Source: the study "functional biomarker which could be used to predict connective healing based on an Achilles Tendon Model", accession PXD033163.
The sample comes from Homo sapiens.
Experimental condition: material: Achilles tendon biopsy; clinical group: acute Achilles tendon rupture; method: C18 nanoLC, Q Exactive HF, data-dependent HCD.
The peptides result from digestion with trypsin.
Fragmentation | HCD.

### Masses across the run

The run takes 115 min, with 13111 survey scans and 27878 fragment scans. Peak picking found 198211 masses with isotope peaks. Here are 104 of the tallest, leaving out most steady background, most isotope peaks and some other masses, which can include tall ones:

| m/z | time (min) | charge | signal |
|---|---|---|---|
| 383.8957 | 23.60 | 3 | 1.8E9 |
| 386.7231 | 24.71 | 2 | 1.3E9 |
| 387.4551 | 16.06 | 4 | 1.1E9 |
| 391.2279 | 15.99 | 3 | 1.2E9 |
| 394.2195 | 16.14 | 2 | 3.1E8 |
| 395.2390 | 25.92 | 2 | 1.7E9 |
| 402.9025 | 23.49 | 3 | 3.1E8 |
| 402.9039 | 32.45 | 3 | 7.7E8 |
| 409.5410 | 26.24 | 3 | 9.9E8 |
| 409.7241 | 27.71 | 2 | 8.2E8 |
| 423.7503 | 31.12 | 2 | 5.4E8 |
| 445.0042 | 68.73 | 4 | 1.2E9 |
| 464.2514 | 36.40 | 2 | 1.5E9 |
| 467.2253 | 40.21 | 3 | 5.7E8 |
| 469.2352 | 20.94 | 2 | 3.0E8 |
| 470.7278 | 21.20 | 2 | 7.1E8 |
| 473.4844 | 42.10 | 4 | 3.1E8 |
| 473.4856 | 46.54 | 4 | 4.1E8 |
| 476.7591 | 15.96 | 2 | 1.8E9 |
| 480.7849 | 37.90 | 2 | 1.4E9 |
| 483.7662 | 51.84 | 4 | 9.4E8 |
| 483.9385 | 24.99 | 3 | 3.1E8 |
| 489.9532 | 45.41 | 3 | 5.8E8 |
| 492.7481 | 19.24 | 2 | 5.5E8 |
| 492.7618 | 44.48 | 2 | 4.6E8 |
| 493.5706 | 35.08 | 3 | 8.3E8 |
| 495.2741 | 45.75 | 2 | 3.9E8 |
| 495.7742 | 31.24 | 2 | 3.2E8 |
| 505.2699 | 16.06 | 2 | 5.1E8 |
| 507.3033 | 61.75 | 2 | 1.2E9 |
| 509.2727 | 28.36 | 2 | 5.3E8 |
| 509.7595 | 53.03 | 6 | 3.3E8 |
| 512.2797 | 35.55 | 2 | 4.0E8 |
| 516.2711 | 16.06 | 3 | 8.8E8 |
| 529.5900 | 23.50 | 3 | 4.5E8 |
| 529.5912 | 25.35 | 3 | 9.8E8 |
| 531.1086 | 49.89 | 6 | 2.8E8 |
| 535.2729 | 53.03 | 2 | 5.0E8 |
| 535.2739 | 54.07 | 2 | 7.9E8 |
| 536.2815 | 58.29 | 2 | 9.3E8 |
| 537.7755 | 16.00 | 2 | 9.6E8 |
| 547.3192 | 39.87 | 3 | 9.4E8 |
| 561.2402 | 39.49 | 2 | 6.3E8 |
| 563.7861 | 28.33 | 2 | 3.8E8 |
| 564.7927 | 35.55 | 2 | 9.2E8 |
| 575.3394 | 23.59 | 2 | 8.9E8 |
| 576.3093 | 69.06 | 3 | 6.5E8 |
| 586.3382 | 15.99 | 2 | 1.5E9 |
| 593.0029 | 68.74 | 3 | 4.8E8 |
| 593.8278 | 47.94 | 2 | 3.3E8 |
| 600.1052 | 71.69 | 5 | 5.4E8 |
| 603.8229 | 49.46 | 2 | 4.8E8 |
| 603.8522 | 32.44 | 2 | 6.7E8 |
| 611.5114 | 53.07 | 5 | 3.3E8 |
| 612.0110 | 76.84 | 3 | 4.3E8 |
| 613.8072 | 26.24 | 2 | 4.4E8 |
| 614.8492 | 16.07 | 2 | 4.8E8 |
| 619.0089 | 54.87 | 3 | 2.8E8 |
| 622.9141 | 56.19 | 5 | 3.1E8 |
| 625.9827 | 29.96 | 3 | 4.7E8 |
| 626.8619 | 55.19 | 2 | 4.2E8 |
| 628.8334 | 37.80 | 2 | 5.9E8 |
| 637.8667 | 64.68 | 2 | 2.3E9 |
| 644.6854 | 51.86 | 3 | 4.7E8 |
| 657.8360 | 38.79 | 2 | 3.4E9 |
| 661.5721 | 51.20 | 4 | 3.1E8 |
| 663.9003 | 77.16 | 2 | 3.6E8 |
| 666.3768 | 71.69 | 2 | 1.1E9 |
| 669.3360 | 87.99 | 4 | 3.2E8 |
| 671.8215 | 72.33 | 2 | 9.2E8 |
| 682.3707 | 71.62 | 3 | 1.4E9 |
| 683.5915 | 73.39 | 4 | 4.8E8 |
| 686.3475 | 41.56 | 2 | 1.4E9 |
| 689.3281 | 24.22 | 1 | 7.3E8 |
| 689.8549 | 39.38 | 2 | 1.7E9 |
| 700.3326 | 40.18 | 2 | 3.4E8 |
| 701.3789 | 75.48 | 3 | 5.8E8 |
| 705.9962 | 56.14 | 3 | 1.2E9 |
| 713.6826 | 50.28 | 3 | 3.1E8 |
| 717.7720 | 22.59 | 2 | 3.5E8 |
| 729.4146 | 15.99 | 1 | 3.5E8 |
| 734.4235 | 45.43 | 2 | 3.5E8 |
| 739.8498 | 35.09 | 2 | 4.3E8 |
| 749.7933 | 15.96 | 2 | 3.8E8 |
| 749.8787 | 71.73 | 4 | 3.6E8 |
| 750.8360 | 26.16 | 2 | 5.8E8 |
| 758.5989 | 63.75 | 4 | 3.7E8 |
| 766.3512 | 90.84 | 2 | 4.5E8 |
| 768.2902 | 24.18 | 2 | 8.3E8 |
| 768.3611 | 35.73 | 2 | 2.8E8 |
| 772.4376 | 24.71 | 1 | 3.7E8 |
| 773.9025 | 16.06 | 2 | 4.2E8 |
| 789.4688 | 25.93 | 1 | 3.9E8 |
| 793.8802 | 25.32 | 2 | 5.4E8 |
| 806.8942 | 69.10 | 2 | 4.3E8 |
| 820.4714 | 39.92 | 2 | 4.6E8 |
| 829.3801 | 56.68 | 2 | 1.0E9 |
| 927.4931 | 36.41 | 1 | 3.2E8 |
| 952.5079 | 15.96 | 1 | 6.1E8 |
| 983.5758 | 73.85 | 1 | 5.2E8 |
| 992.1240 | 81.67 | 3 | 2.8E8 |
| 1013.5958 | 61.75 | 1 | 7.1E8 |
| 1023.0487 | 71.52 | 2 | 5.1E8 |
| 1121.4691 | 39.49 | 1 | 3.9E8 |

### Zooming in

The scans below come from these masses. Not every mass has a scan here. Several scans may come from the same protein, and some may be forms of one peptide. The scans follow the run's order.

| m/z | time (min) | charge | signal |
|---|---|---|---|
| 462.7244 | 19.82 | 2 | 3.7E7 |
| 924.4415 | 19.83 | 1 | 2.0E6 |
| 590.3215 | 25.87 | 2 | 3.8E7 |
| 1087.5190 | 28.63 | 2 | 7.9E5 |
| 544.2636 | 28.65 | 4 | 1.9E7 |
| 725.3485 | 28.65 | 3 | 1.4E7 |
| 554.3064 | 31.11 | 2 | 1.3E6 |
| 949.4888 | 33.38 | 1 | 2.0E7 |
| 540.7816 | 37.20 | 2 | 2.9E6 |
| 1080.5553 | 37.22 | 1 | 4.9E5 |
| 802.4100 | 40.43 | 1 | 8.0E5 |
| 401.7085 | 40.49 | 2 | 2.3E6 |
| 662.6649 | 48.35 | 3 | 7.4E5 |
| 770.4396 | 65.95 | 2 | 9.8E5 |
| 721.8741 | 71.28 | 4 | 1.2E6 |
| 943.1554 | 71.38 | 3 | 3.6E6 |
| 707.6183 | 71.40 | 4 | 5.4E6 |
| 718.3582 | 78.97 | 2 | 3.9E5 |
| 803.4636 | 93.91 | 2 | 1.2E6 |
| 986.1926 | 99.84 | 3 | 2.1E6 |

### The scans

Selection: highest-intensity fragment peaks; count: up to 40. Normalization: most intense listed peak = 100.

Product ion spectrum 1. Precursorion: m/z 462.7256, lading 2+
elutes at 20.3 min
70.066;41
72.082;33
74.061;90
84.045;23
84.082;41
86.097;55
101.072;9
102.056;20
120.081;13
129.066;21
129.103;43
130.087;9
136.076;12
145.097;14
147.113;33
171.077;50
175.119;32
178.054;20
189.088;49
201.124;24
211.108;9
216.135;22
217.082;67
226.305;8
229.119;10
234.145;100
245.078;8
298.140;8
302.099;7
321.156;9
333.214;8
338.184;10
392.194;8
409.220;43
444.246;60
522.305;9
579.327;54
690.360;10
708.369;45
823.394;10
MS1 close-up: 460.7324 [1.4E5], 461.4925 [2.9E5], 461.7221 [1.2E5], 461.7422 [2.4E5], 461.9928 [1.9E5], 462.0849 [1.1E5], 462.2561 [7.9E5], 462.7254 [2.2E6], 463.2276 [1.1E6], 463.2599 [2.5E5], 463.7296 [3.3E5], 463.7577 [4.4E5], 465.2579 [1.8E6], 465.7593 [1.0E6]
Ranked matches:
#1 TDEGIAYR - 0.99
Source protein: Peroxiredoxin-2 (PRDX2, P32119)
Assigned peaks: a1 = 74.061, imm(E-H2O) = 84.045, imm(L/I) = 86.097, imm(E) = 102.056, imm(Y) = 136.076, y1 = 175.119, a2 = 189.088, b2 = 217.082, int DE = 245.078, int DEG = 302.099, y2-NH3 = 321.156, y2 = 338.184, y3-NH3 = 392.194, y3 = 409.220, y4 = 522.305, y5 = 579.327, y6-H2O = 690.360, y6 = 708.369, y7 = 823.394

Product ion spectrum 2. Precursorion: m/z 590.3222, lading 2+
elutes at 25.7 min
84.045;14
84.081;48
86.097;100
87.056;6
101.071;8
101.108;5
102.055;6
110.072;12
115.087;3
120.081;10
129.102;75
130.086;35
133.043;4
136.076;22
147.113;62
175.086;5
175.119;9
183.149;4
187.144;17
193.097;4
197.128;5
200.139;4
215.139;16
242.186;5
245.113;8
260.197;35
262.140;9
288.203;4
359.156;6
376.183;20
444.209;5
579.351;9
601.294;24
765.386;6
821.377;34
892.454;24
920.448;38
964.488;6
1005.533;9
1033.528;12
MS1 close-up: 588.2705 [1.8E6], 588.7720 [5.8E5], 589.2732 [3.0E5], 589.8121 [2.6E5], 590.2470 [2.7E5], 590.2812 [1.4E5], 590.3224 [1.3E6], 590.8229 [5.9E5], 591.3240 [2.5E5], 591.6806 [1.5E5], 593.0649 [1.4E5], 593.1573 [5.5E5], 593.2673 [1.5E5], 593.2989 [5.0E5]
Ranked matches:
#1 RLSEDYGVLK - 0.90
Source protein: Peroxiredoxin-2 (PRDX2, P32119)
Assigned peaks: imm(E-H2O) = 84.045, imm(K-NH3) = 84.081, imm(L/I) = 86.097, imm(K) = 101.108, imm(E) = 102.055, y1-H2O = 129.102, y1-NH3 = 130.086, imm(Y) = 136.076, y1 = 147.113, y2-H2O = 242.186, y2 = 260.197, y5 = 579.351, b5 = 601.294, b7 = 821.377, a8 = 892.454, b8 = 920.448, y9-H2O = 1005.533, b9 = 1033.528

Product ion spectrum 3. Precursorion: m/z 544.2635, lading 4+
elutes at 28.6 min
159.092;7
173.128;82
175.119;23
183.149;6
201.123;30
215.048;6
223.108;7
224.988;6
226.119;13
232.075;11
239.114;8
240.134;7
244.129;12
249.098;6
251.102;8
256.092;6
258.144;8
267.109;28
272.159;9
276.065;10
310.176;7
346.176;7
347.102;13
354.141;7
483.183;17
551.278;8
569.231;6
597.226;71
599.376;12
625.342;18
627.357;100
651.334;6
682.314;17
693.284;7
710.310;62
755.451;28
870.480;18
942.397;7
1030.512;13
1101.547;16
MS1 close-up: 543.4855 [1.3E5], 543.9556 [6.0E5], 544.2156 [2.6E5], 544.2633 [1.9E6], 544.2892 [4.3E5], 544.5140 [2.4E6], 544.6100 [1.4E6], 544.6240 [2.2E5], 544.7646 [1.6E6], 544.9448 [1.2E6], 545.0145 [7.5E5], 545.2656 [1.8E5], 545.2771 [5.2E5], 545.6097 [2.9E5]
Ranked matches:
#1 HESENLYSIAC[+57.0215]DKPQQVR - 0.99
Source protein: Collagen alpha-2(VI) chain (COL6A2, P12110)
Assigned peaks: int SI-CO = 173.128, y1 = 175.119, int SI = 201.123, int YS-CO = 223.108, int PQ = 226.119, int AC[+57.0215] = 232.075, a2 = 239.114, int DK = 244.129, b2-H2O = 249.098, int YS = 251.102, b2 = 267.109, int SIA = 272.159, int C[+57.0215]D = 276.065, int AC[+57.0215]D = 347.102, b3 = 354.141, b4 = 483.183, y9(2+) = 551.278, a5 = 569.231, b5 = 597.226, y5 = 627.357, y11(2+) = 651.334, a6 = 682.314, b6-NH3 = 693.284, b6 = 710.310, y6 = 755.451, y7 = 870.480, b8-H2O = 942.397, y8 = 1030.512, y9 = 1101.547

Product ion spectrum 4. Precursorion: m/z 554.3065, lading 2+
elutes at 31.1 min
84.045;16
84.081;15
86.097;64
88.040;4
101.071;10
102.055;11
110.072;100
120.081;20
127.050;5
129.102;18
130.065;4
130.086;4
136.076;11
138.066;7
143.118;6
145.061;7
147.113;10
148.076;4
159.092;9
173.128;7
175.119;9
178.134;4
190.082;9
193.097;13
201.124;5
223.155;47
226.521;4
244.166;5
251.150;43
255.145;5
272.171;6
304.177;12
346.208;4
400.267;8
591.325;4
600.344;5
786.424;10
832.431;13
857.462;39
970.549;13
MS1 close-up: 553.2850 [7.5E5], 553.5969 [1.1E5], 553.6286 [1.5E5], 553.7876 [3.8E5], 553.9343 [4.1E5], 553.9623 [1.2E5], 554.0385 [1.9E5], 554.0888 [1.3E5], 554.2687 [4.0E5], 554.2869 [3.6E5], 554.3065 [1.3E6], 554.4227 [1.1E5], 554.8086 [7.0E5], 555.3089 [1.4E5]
Ranked matches:
#1 HLAWINTPR - 0.99
Source protein: Peroxiredoxin-2 (PRDX2, P32119) (or a close relative)
Assigned peaks: imm(L/I) = 86.097, imm(H) = 110.072, imm(W) = 159.092, y1 = 175.119, a2 = 223.155, b2 = 251.150, y2-NH3 = 255.145, y2 = 272.171, b3-H2O = 304.177, y5 = 600.344, y6 = 786.424, y7 = 857.462, y8 = 970.549

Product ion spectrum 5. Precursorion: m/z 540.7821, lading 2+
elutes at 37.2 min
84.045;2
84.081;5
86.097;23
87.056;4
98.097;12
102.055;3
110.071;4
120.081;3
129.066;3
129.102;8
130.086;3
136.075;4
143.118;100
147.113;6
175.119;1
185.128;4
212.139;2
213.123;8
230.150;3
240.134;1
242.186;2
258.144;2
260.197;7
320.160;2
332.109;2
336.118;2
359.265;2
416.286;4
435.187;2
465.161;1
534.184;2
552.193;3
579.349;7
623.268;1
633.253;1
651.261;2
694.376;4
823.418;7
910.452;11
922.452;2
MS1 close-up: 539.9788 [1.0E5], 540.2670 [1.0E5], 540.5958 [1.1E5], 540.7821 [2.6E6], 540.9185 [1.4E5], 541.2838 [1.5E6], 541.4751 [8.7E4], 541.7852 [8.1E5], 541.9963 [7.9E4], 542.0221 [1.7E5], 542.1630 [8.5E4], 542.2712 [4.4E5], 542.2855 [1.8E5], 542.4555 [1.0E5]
Relative to scan 2, this peptide measures about 99.08 Da lighter. Recurring here: scan 2's y1, y2 and y5.
Ranked matches:
#1 [+57.0215]-LSEDYGVLK - 0.90
Source protein: Peroxiredoxin-2 (PRDX2, P32119)
Assigned peaks: imm(E-H2O) = 84.045, imm(K-NH3) = 84.081, imm(L/I) = 86.097, imm(E) = 102.055, y1-H2O = 129.102, y1-NH3 = 130.086, imm(Y) = 136.075, a1 = 143.118, y1 = 147.113, a2 = 230.150, b2-H2O = 240.134, y2-H2O = 242.186, b2 = 258.144, y2 = 260.197, int YGV = 320.160, int SED = 332.109, int DYG = 336.118, y3 = 359.265, y4 = 416.286, int DYGV = 435.187, int EDYG = 465.161, y5 = 579.349, y6 = 694.376, y7 = 823.418, y8 = 910.452

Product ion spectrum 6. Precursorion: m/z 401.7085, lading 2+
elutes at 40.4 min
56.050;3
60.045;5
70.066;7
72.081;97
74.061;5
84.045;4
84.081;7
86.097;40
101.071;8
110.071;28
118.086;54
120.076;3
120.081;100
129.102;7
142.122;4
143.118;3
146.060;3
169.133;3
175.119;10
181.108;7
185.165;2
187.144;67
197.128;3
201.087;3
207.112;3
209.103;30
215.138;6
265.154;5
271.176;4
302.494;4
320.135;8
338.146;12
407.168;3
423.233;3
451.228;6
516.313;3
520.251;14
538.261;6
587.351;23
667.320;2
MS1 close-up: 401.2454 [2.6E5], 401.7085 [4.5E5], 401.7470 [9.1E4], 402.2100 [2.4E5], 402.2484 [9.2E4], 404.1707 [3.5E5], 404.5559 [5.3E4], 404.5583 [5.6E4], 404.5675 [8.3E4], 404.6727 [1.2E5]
Ranked matches:
#1 HAELSFV - 0.98
Source protein: Collagen alpha-2(VI) chain (COL6A2, P12110)
Assigned peaks: imm(S) = 60.045, imm(V) = 72.081, imm(E-H2O) = 84.045, imm(L/I) = 86.097, imm(H) = 110.071, y1 = 118.086, imm(F) = 120.081, a2 = 181.108, int AE = 201.087, b2 = 209.103, y2 = 265.154, b3-H2O = 320.135, b3 = 338.146, a4 = 423.233, b4 = 451.228, b5-H2O = 520.251, b5 = 538.261, b6-H2O = 667.320

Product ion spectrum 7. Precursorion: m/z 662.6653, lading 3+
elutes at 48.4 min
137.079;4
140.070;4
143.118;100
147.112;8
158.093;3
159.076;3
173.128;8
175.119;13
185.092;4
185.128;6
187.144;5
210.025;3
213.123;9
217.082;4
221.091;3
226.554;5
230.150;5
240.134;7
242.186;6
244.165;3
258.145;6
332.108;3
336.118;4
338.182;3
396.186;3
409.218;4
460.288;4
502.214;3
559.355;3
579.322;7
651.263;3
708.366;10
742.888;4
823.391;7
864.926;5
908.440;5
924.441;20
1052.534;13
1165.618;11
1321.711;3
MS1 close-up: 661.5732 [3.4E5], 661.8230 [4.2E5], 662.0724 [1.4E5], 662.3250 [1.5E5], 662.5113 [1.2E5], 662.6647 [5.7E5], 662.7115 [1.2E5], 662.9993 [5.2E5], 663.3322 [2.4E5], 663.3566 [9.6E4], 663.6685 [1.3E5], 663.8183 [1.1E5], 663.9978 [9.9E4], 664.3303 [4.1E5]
Compared with scan 5, this peptide measures about 905.42 Da heavier. Shared peaks include that scan's b2. Shifted by that mass: that scan's y1 to 1052.534 (y9 here), y2 to 1165.618 (y10 here), y4 to 1321.711 (y12 here).
Ranked matches:
#1 [+57.0215]-LSEDYGVLKTDEGIAYR - 0.85
Source protein: Peroxiredoxin-2 (PRDX2, P32119)
Assigned peaks: a1 = 143.118, y1-NH3 = 158.093, y1 = 175.119, int IA = 185.128, int SE = 217.082, int YG = 221.091, a2 = 230.150, b2-H2O = 240.134, int LK = 242.186, b2 = 258.145, int SED = 332.108, int DYG = 336.118, y2 = 338.182, y3 = 409.218, b4 = 502.214, y5 = 579.322, y6 = 708.366, y13(2+) = 742.888, y7 = 823.391, y15(2+) = 864.926, y16(2+) = 908.440, y8 = 924.441, y9 = 1052.534, y10 = 1165.618, y12 = 1321.711

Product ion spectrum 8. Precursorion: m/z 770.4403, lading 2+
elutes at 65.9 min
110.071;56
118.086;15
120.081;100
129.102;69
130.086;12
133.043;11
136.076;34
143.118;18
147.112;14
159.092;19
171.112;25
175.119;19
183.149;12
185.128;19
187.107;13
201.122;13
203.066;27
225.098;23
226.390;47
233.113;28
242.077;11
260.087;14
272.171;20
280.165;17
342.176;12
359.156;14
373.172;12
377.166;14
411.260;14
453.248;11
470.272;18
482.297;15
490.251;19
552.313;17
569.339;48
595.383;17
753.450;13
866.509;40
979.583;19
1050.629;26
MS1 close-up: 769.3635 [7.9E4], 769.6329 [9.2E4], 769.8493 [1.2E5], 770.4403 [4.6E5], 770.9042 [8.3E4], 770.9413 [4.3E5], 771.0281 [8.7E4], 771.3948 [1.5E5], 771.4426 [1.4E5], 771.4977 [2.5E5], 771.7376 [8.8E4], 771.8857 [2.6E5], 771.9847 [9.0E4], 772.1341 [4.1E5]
Ranked matches:
#1 KQNVVPTVLALGSDV - 0.99
Source protein: Collagen alpha-2(VI) chain (COL6A2, P12110)
Assigned peaks: y1 = 118.086, y2 = 233.113, int GSD-H2O = 242.077, int GSD = 260.087, int QNV = 342.176, y4-H2O = 359.156, int LGSD = 373.172, y4 = 377.166, int PTVL = 411.260, b4-NH3 = 453.248, b4 = 470.272, int PTVLA = 482.297, y5 = 490.251, b5-NH3 = 552.313, b5 = 569.339, int PTVLAL = 595.383, b8 = 866.509, b9 = 979.583, b10 = 1050.629

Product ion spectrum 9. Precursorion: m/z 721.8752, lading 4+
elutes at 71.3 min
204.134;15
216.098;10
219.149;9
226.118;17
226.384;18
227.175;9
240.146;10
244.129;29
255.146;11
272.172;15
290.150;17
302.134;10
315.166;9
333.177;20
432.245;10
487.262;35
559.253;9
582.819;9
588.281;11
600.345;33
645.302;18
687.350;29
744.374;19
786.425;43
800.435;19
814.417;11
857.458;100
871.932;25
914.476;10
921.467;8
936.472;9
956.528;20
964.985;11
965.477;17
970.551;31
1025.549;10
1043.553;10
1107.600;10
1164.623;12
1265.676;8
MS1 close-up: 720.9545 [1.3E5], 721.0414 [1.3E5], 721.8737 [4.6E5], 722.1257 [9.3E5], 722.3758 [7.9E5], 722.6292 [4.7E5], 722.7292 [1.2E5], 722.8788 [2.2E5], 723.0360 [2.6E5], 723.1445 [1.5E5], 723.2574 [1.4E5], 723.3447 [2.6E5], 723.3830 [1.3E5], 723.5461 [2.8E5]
Against scan 4, this peptide measures about 1776.87 Da heavier. Recurring here: that scan's y2, y5, y6 and y8.
Ranked matches:
#1 KLGC[+57.0215]EVLGVSVDSQFTH[+57.0215]LAWINTPR - 0.75
Source protein: Peroxiredoxin-2 (PRDX2, P32119), if the peptide is right
Assigned peaks: int SQ = 216.098, int GVS-H2O = 226.118, int GVS = 244.129, y2-NH3 = 255.146, y2 = 272.172, int SVD = 302.134, y4 = 487.262, y9(2+) = 582.819, b5 = 588.281, y5 = 600.345, b6 = 687.350, y6 = 786.425, b7 = 800.435, y13(2+) = 814.417, b8 = 857.458, y14(2+) = 871.932, y15(2+) = 921.467, b9 = 956.528, y16(2+) = 964.985, y8 = 970.551, b10-H2O = 1025.549, b10 = 1043.553, y9 = 1164.623, y10 = 1265.676

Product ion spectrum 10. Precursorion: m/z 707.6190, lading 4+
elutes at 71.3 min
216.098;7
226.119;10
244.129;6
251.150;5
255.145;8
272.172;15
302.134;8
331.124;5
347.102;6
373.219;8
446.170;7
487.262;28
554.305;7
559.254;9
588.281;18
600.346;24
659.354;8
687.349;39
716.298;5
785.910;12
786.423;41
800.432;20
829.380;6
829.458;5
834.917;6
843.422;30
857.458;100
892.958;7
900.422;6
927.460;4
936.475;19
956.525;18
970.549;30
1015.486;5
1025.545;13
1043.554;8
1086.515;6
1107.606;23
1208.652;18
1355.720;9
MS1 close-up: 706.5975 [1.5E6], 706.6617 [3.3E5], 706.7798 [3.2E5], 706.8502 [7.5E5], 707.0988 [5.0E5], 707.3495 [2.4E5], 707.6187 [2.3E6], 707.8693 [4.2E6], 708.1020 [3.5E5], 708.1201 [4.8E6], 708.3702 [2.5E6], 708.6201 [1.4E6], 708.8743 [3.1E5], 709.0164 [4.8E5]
Compared with scan 4, this peptide measures about 1719.85 Da heavier. The peaks in common include scan 4's y2, y5, y6 and y8.
Ranked matches:
#1 KLGC[+57.0215]EVLGVSVDSQFTHLAWINTPR - 0.99
Source protein: Peroxiredoxin-2 (PRDX2, P32119)
Assigned peaks: int SQ = 216.098, int GVS-H2O = 226.119, int GVS = 244.129, int HL = 251.150, y2-NH3 = 255.145, y2 = 272.172, int SVD = 302.134, int DSQ = 331.124, int GC[+57.0215]E = 347.102, y3 = 373.219, int GC[+57.0215]EV = 446.170, y4 = 487.262, y9(2+) = 554.305, b5 = 588.281, y5 = 600.346, a6 = 659.354, b6 = 687.349, y13(2+) = 785.910, y6 = 786.423, b7 = 800.432, a8 = 829.458, y14-NH3(2+) = 834.917, y14(2+) = 843.422, b8 = 857.458, y15(2+) = 892.958, y16-H2O(2+) = 927.460, y16(2+) = 936.475, b9 = 956.525, y8 = 970.549, b10-H2O = 1025.545, b10 = 1043.554, y9 = 1107.606, y10 = 1208.652, y11 = 1355.720

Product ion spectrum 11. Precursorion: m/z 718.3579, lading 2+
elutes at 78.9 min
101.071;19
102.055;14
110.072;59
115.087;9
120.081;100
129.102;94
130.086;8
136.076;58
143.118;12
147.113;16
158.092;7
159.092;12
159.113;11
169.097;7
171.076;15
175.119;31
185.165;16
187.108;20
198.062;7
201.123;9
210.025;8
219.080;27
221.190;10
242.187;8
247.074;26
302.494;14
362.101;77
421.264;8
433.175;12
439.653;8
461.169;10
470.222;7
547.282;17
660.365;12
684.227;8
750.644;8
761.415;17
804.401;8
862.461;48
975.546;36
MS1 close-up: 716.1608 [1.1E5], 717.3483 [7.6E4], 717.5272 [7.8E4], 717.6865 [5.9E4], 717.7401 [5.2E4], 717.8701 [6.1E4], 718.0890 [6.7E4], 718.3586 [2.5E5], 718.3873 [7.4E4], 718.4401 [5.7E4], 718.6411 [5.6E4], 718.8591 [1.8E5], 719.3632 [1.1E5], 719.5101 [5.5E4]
Ranked matches:
#1 DMDVLTTLSLGDR - 0.99
Source protein: Collagen alpha-2(VI) chain (COL6A2, P12110)
Assigned peaks: y1-NH3 = 158.092, y1 = 175.119, a2 = 219.080, b2 = 247.074, b3 = 362.101, a4 = 433.175, b4 = 461.169, y5 = 547.282, y6 = 660.365, y7 = 761.415, y8 = 862.461, y9 = 975.546

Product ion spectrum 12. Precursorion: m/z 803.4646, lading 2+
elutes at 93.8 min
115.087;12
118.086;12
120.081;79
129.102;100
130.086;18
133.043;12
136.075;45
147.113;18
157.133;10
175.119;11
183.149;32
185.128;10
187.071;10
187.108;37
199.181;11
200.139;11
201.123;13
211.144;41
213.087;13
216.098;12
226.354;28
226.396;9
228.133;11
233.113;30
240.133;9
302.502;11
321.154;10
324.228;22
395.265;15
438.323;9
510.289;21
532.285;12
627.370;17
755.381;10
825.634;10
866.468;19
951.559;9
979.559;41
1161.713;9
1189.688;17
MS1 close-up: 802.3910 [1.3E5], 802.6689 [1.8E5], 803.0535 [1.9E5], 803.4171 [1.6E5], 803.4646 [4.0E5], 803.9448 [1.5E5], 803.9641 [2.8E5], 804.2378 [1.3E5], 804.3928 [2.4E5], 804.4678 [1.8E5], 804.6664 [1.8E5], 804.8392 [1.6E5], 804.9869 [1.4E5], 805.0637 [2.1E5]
Ranked matches:
#1 KEGGLGPLNIPLLADV - 0.90
Source protein: Peroxiredoxin-2 (PRDX2, P32119)
Assigned peaks: y1 = 118.086, y2 = 233.113, b2-H2O = 240.133, y6 = 627.370, b9 = 866.468, a10 = 951.559, b10 = 979.559, b12 = 1189.688

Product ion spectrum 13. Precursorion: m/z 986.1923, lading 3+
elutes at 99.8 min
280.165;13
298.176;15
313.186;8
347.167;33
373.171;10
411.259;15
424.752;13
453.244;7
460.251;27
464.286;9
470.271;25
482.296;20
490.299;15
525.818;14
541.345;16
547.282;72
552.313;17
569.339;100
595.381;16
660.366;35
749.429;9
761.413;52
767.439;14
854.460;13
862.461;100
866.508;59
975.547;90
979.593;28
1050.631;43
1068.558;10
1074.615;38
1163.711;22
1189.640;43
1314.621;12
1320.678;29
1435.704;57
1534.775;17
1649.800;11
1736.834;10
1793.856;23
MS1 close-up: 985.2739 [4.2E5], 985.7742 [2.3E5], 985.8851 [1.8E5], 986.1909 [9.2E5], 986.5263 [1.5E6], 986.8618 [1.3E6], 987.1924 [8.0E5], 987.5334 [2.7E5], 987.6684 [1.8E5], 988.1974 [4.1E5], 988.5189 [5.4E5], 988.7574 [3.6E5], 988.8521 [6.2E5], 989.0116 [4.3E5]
Relative to scan 8, the neutral mass is about 1416.69 Da heavier. Shared peaks include that scan's b4, b5, b8, b9 and b10. Shifted by that mass: that scan's y1 to 1534.775 (y14 here), y2 to 1649.800 (y15 here), y4 to 1793.856 (y17 here).
Ranked matches:
#1 KQNVVPTVLALGSDVDMDVLTTLSLGDR - 0.99
Source protein: Collagen alpha-2(VI) chain (COL6A2, P12110)
Assigned peaks: int VPT-H2O = 280.165, int VPT = 298.176, int NVV = 313.186, y3 = 347.167, int LGSD = 373.171, int PTVL = 411.259, b8-H2O(2+) = 424.752, b4-NH3 = 453.244, y4 = 460.251, b4 = 470.271, int PTVLA = 482.296, b9(2+) = 490.299, b10(2+) = 525.818, a5 = 541.345, y5 = 547.282, b5-NH3 = 552.313, b5 = 569.339, int PTVLAL = 595.381, y6 = 660.366, b7-H2O = 749.429, y7 = 761.413, b7 = 767.439, y8 = 862.461, b8 = 866.508, y9 = 975.547, b9 = 979.593, b10 = 1050.631, y10 = 1074.615, b11 = 1163.711, y11 = 1189.640, y12 = 1320.678, y13 = 1435.704, y14 = 1534.775, y15 = 1649.800, y16 = 1736.834, y17 = 1793.856

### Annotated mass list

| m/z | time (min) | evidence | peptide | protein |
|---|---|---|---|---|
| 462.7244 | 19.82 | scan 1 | TDEGIAYR | PRDX2 |
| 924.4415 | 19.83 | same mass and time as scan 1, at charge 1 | TDEGIAYR | PRDX2 |
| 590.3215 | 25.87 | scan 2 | RLSEDYGVLK | PRDX2 |
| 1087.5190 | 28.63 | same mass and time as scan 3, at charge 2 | HESENLYSIAC[+57.0215]DKPQQVR | COL6A2 |
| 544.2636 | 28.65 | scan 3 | HESENLYSIAC[+57.0215]DKPQQVR | COL6A2 |
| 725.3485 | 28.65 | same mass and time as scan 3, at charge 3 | HESENLYSIAC[+57.0215]DKPQQVR | COL6A2 |
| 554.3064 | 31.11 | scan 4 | HLAWINTPR | PRDX2 (or a close relative) |
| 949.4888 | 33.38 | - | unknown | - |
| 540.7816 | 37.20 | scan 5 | [+57.0215]-LSEDYGVLK | PRDX2 |
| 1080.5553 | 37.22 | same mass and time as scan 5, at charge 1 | [+57.0215]-LSEDYGVLK | PRDX2 |
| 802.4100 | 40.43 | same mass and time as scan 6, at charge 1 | HAELSFV | COL6A2 |
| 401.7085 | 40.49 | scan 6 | HAELSFV | COL6A2 |
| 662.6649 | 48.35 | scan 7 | [+57.0215]-LSEDYGVLKTDEGIAYR | PRDX2 |
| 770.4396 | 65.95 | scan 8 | KQNVVPTVLALGSDV | COL6A2 |
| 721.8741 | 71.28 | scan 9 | KLGC[+57.0215]EVLGVSVDSQFTH[+57.0215]LAWINTPR (uncertain) | PRDX2, if the peptide is right |
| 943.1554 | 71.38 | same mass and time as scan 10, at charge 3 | KLGC[+57.0215]EVLGVSVDSQFTHLAWINTPR | PRDX2 |
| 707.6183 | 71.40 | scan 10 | KLGC[+57.0215]EVLGVSVDSQFTHLAWINTPR | PRDX2 |
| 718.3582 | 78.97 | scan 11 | DMDVLTTLSLGDR | COL6A2 |
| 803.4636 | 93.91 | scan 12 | KEGGLGPLNIPLLADV | PRDX2 |
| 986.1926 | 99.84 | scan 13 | KQNVVPTVLALGSDVDMDVLTTLSLGDR | COL6A2 |

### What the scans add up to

- Scans 1, 2, 4, 5, 7, 10 and 12: 7 peptides of Peroxiredoxin-2 (PRDX2, P32119). These scans cover residues 67-107 and 110-127 of its 198 residues. 1 of the peptides could also come from a close relative. Scan 9 may belong here too.
- Scans 3, 6, 8, 11 and 13: 5 peptides of Collagen alpha-2(VI) chain (COL6A2, P12110). These scans cover residues 767-784, 939-945 and 966-993 of its 1019 residues.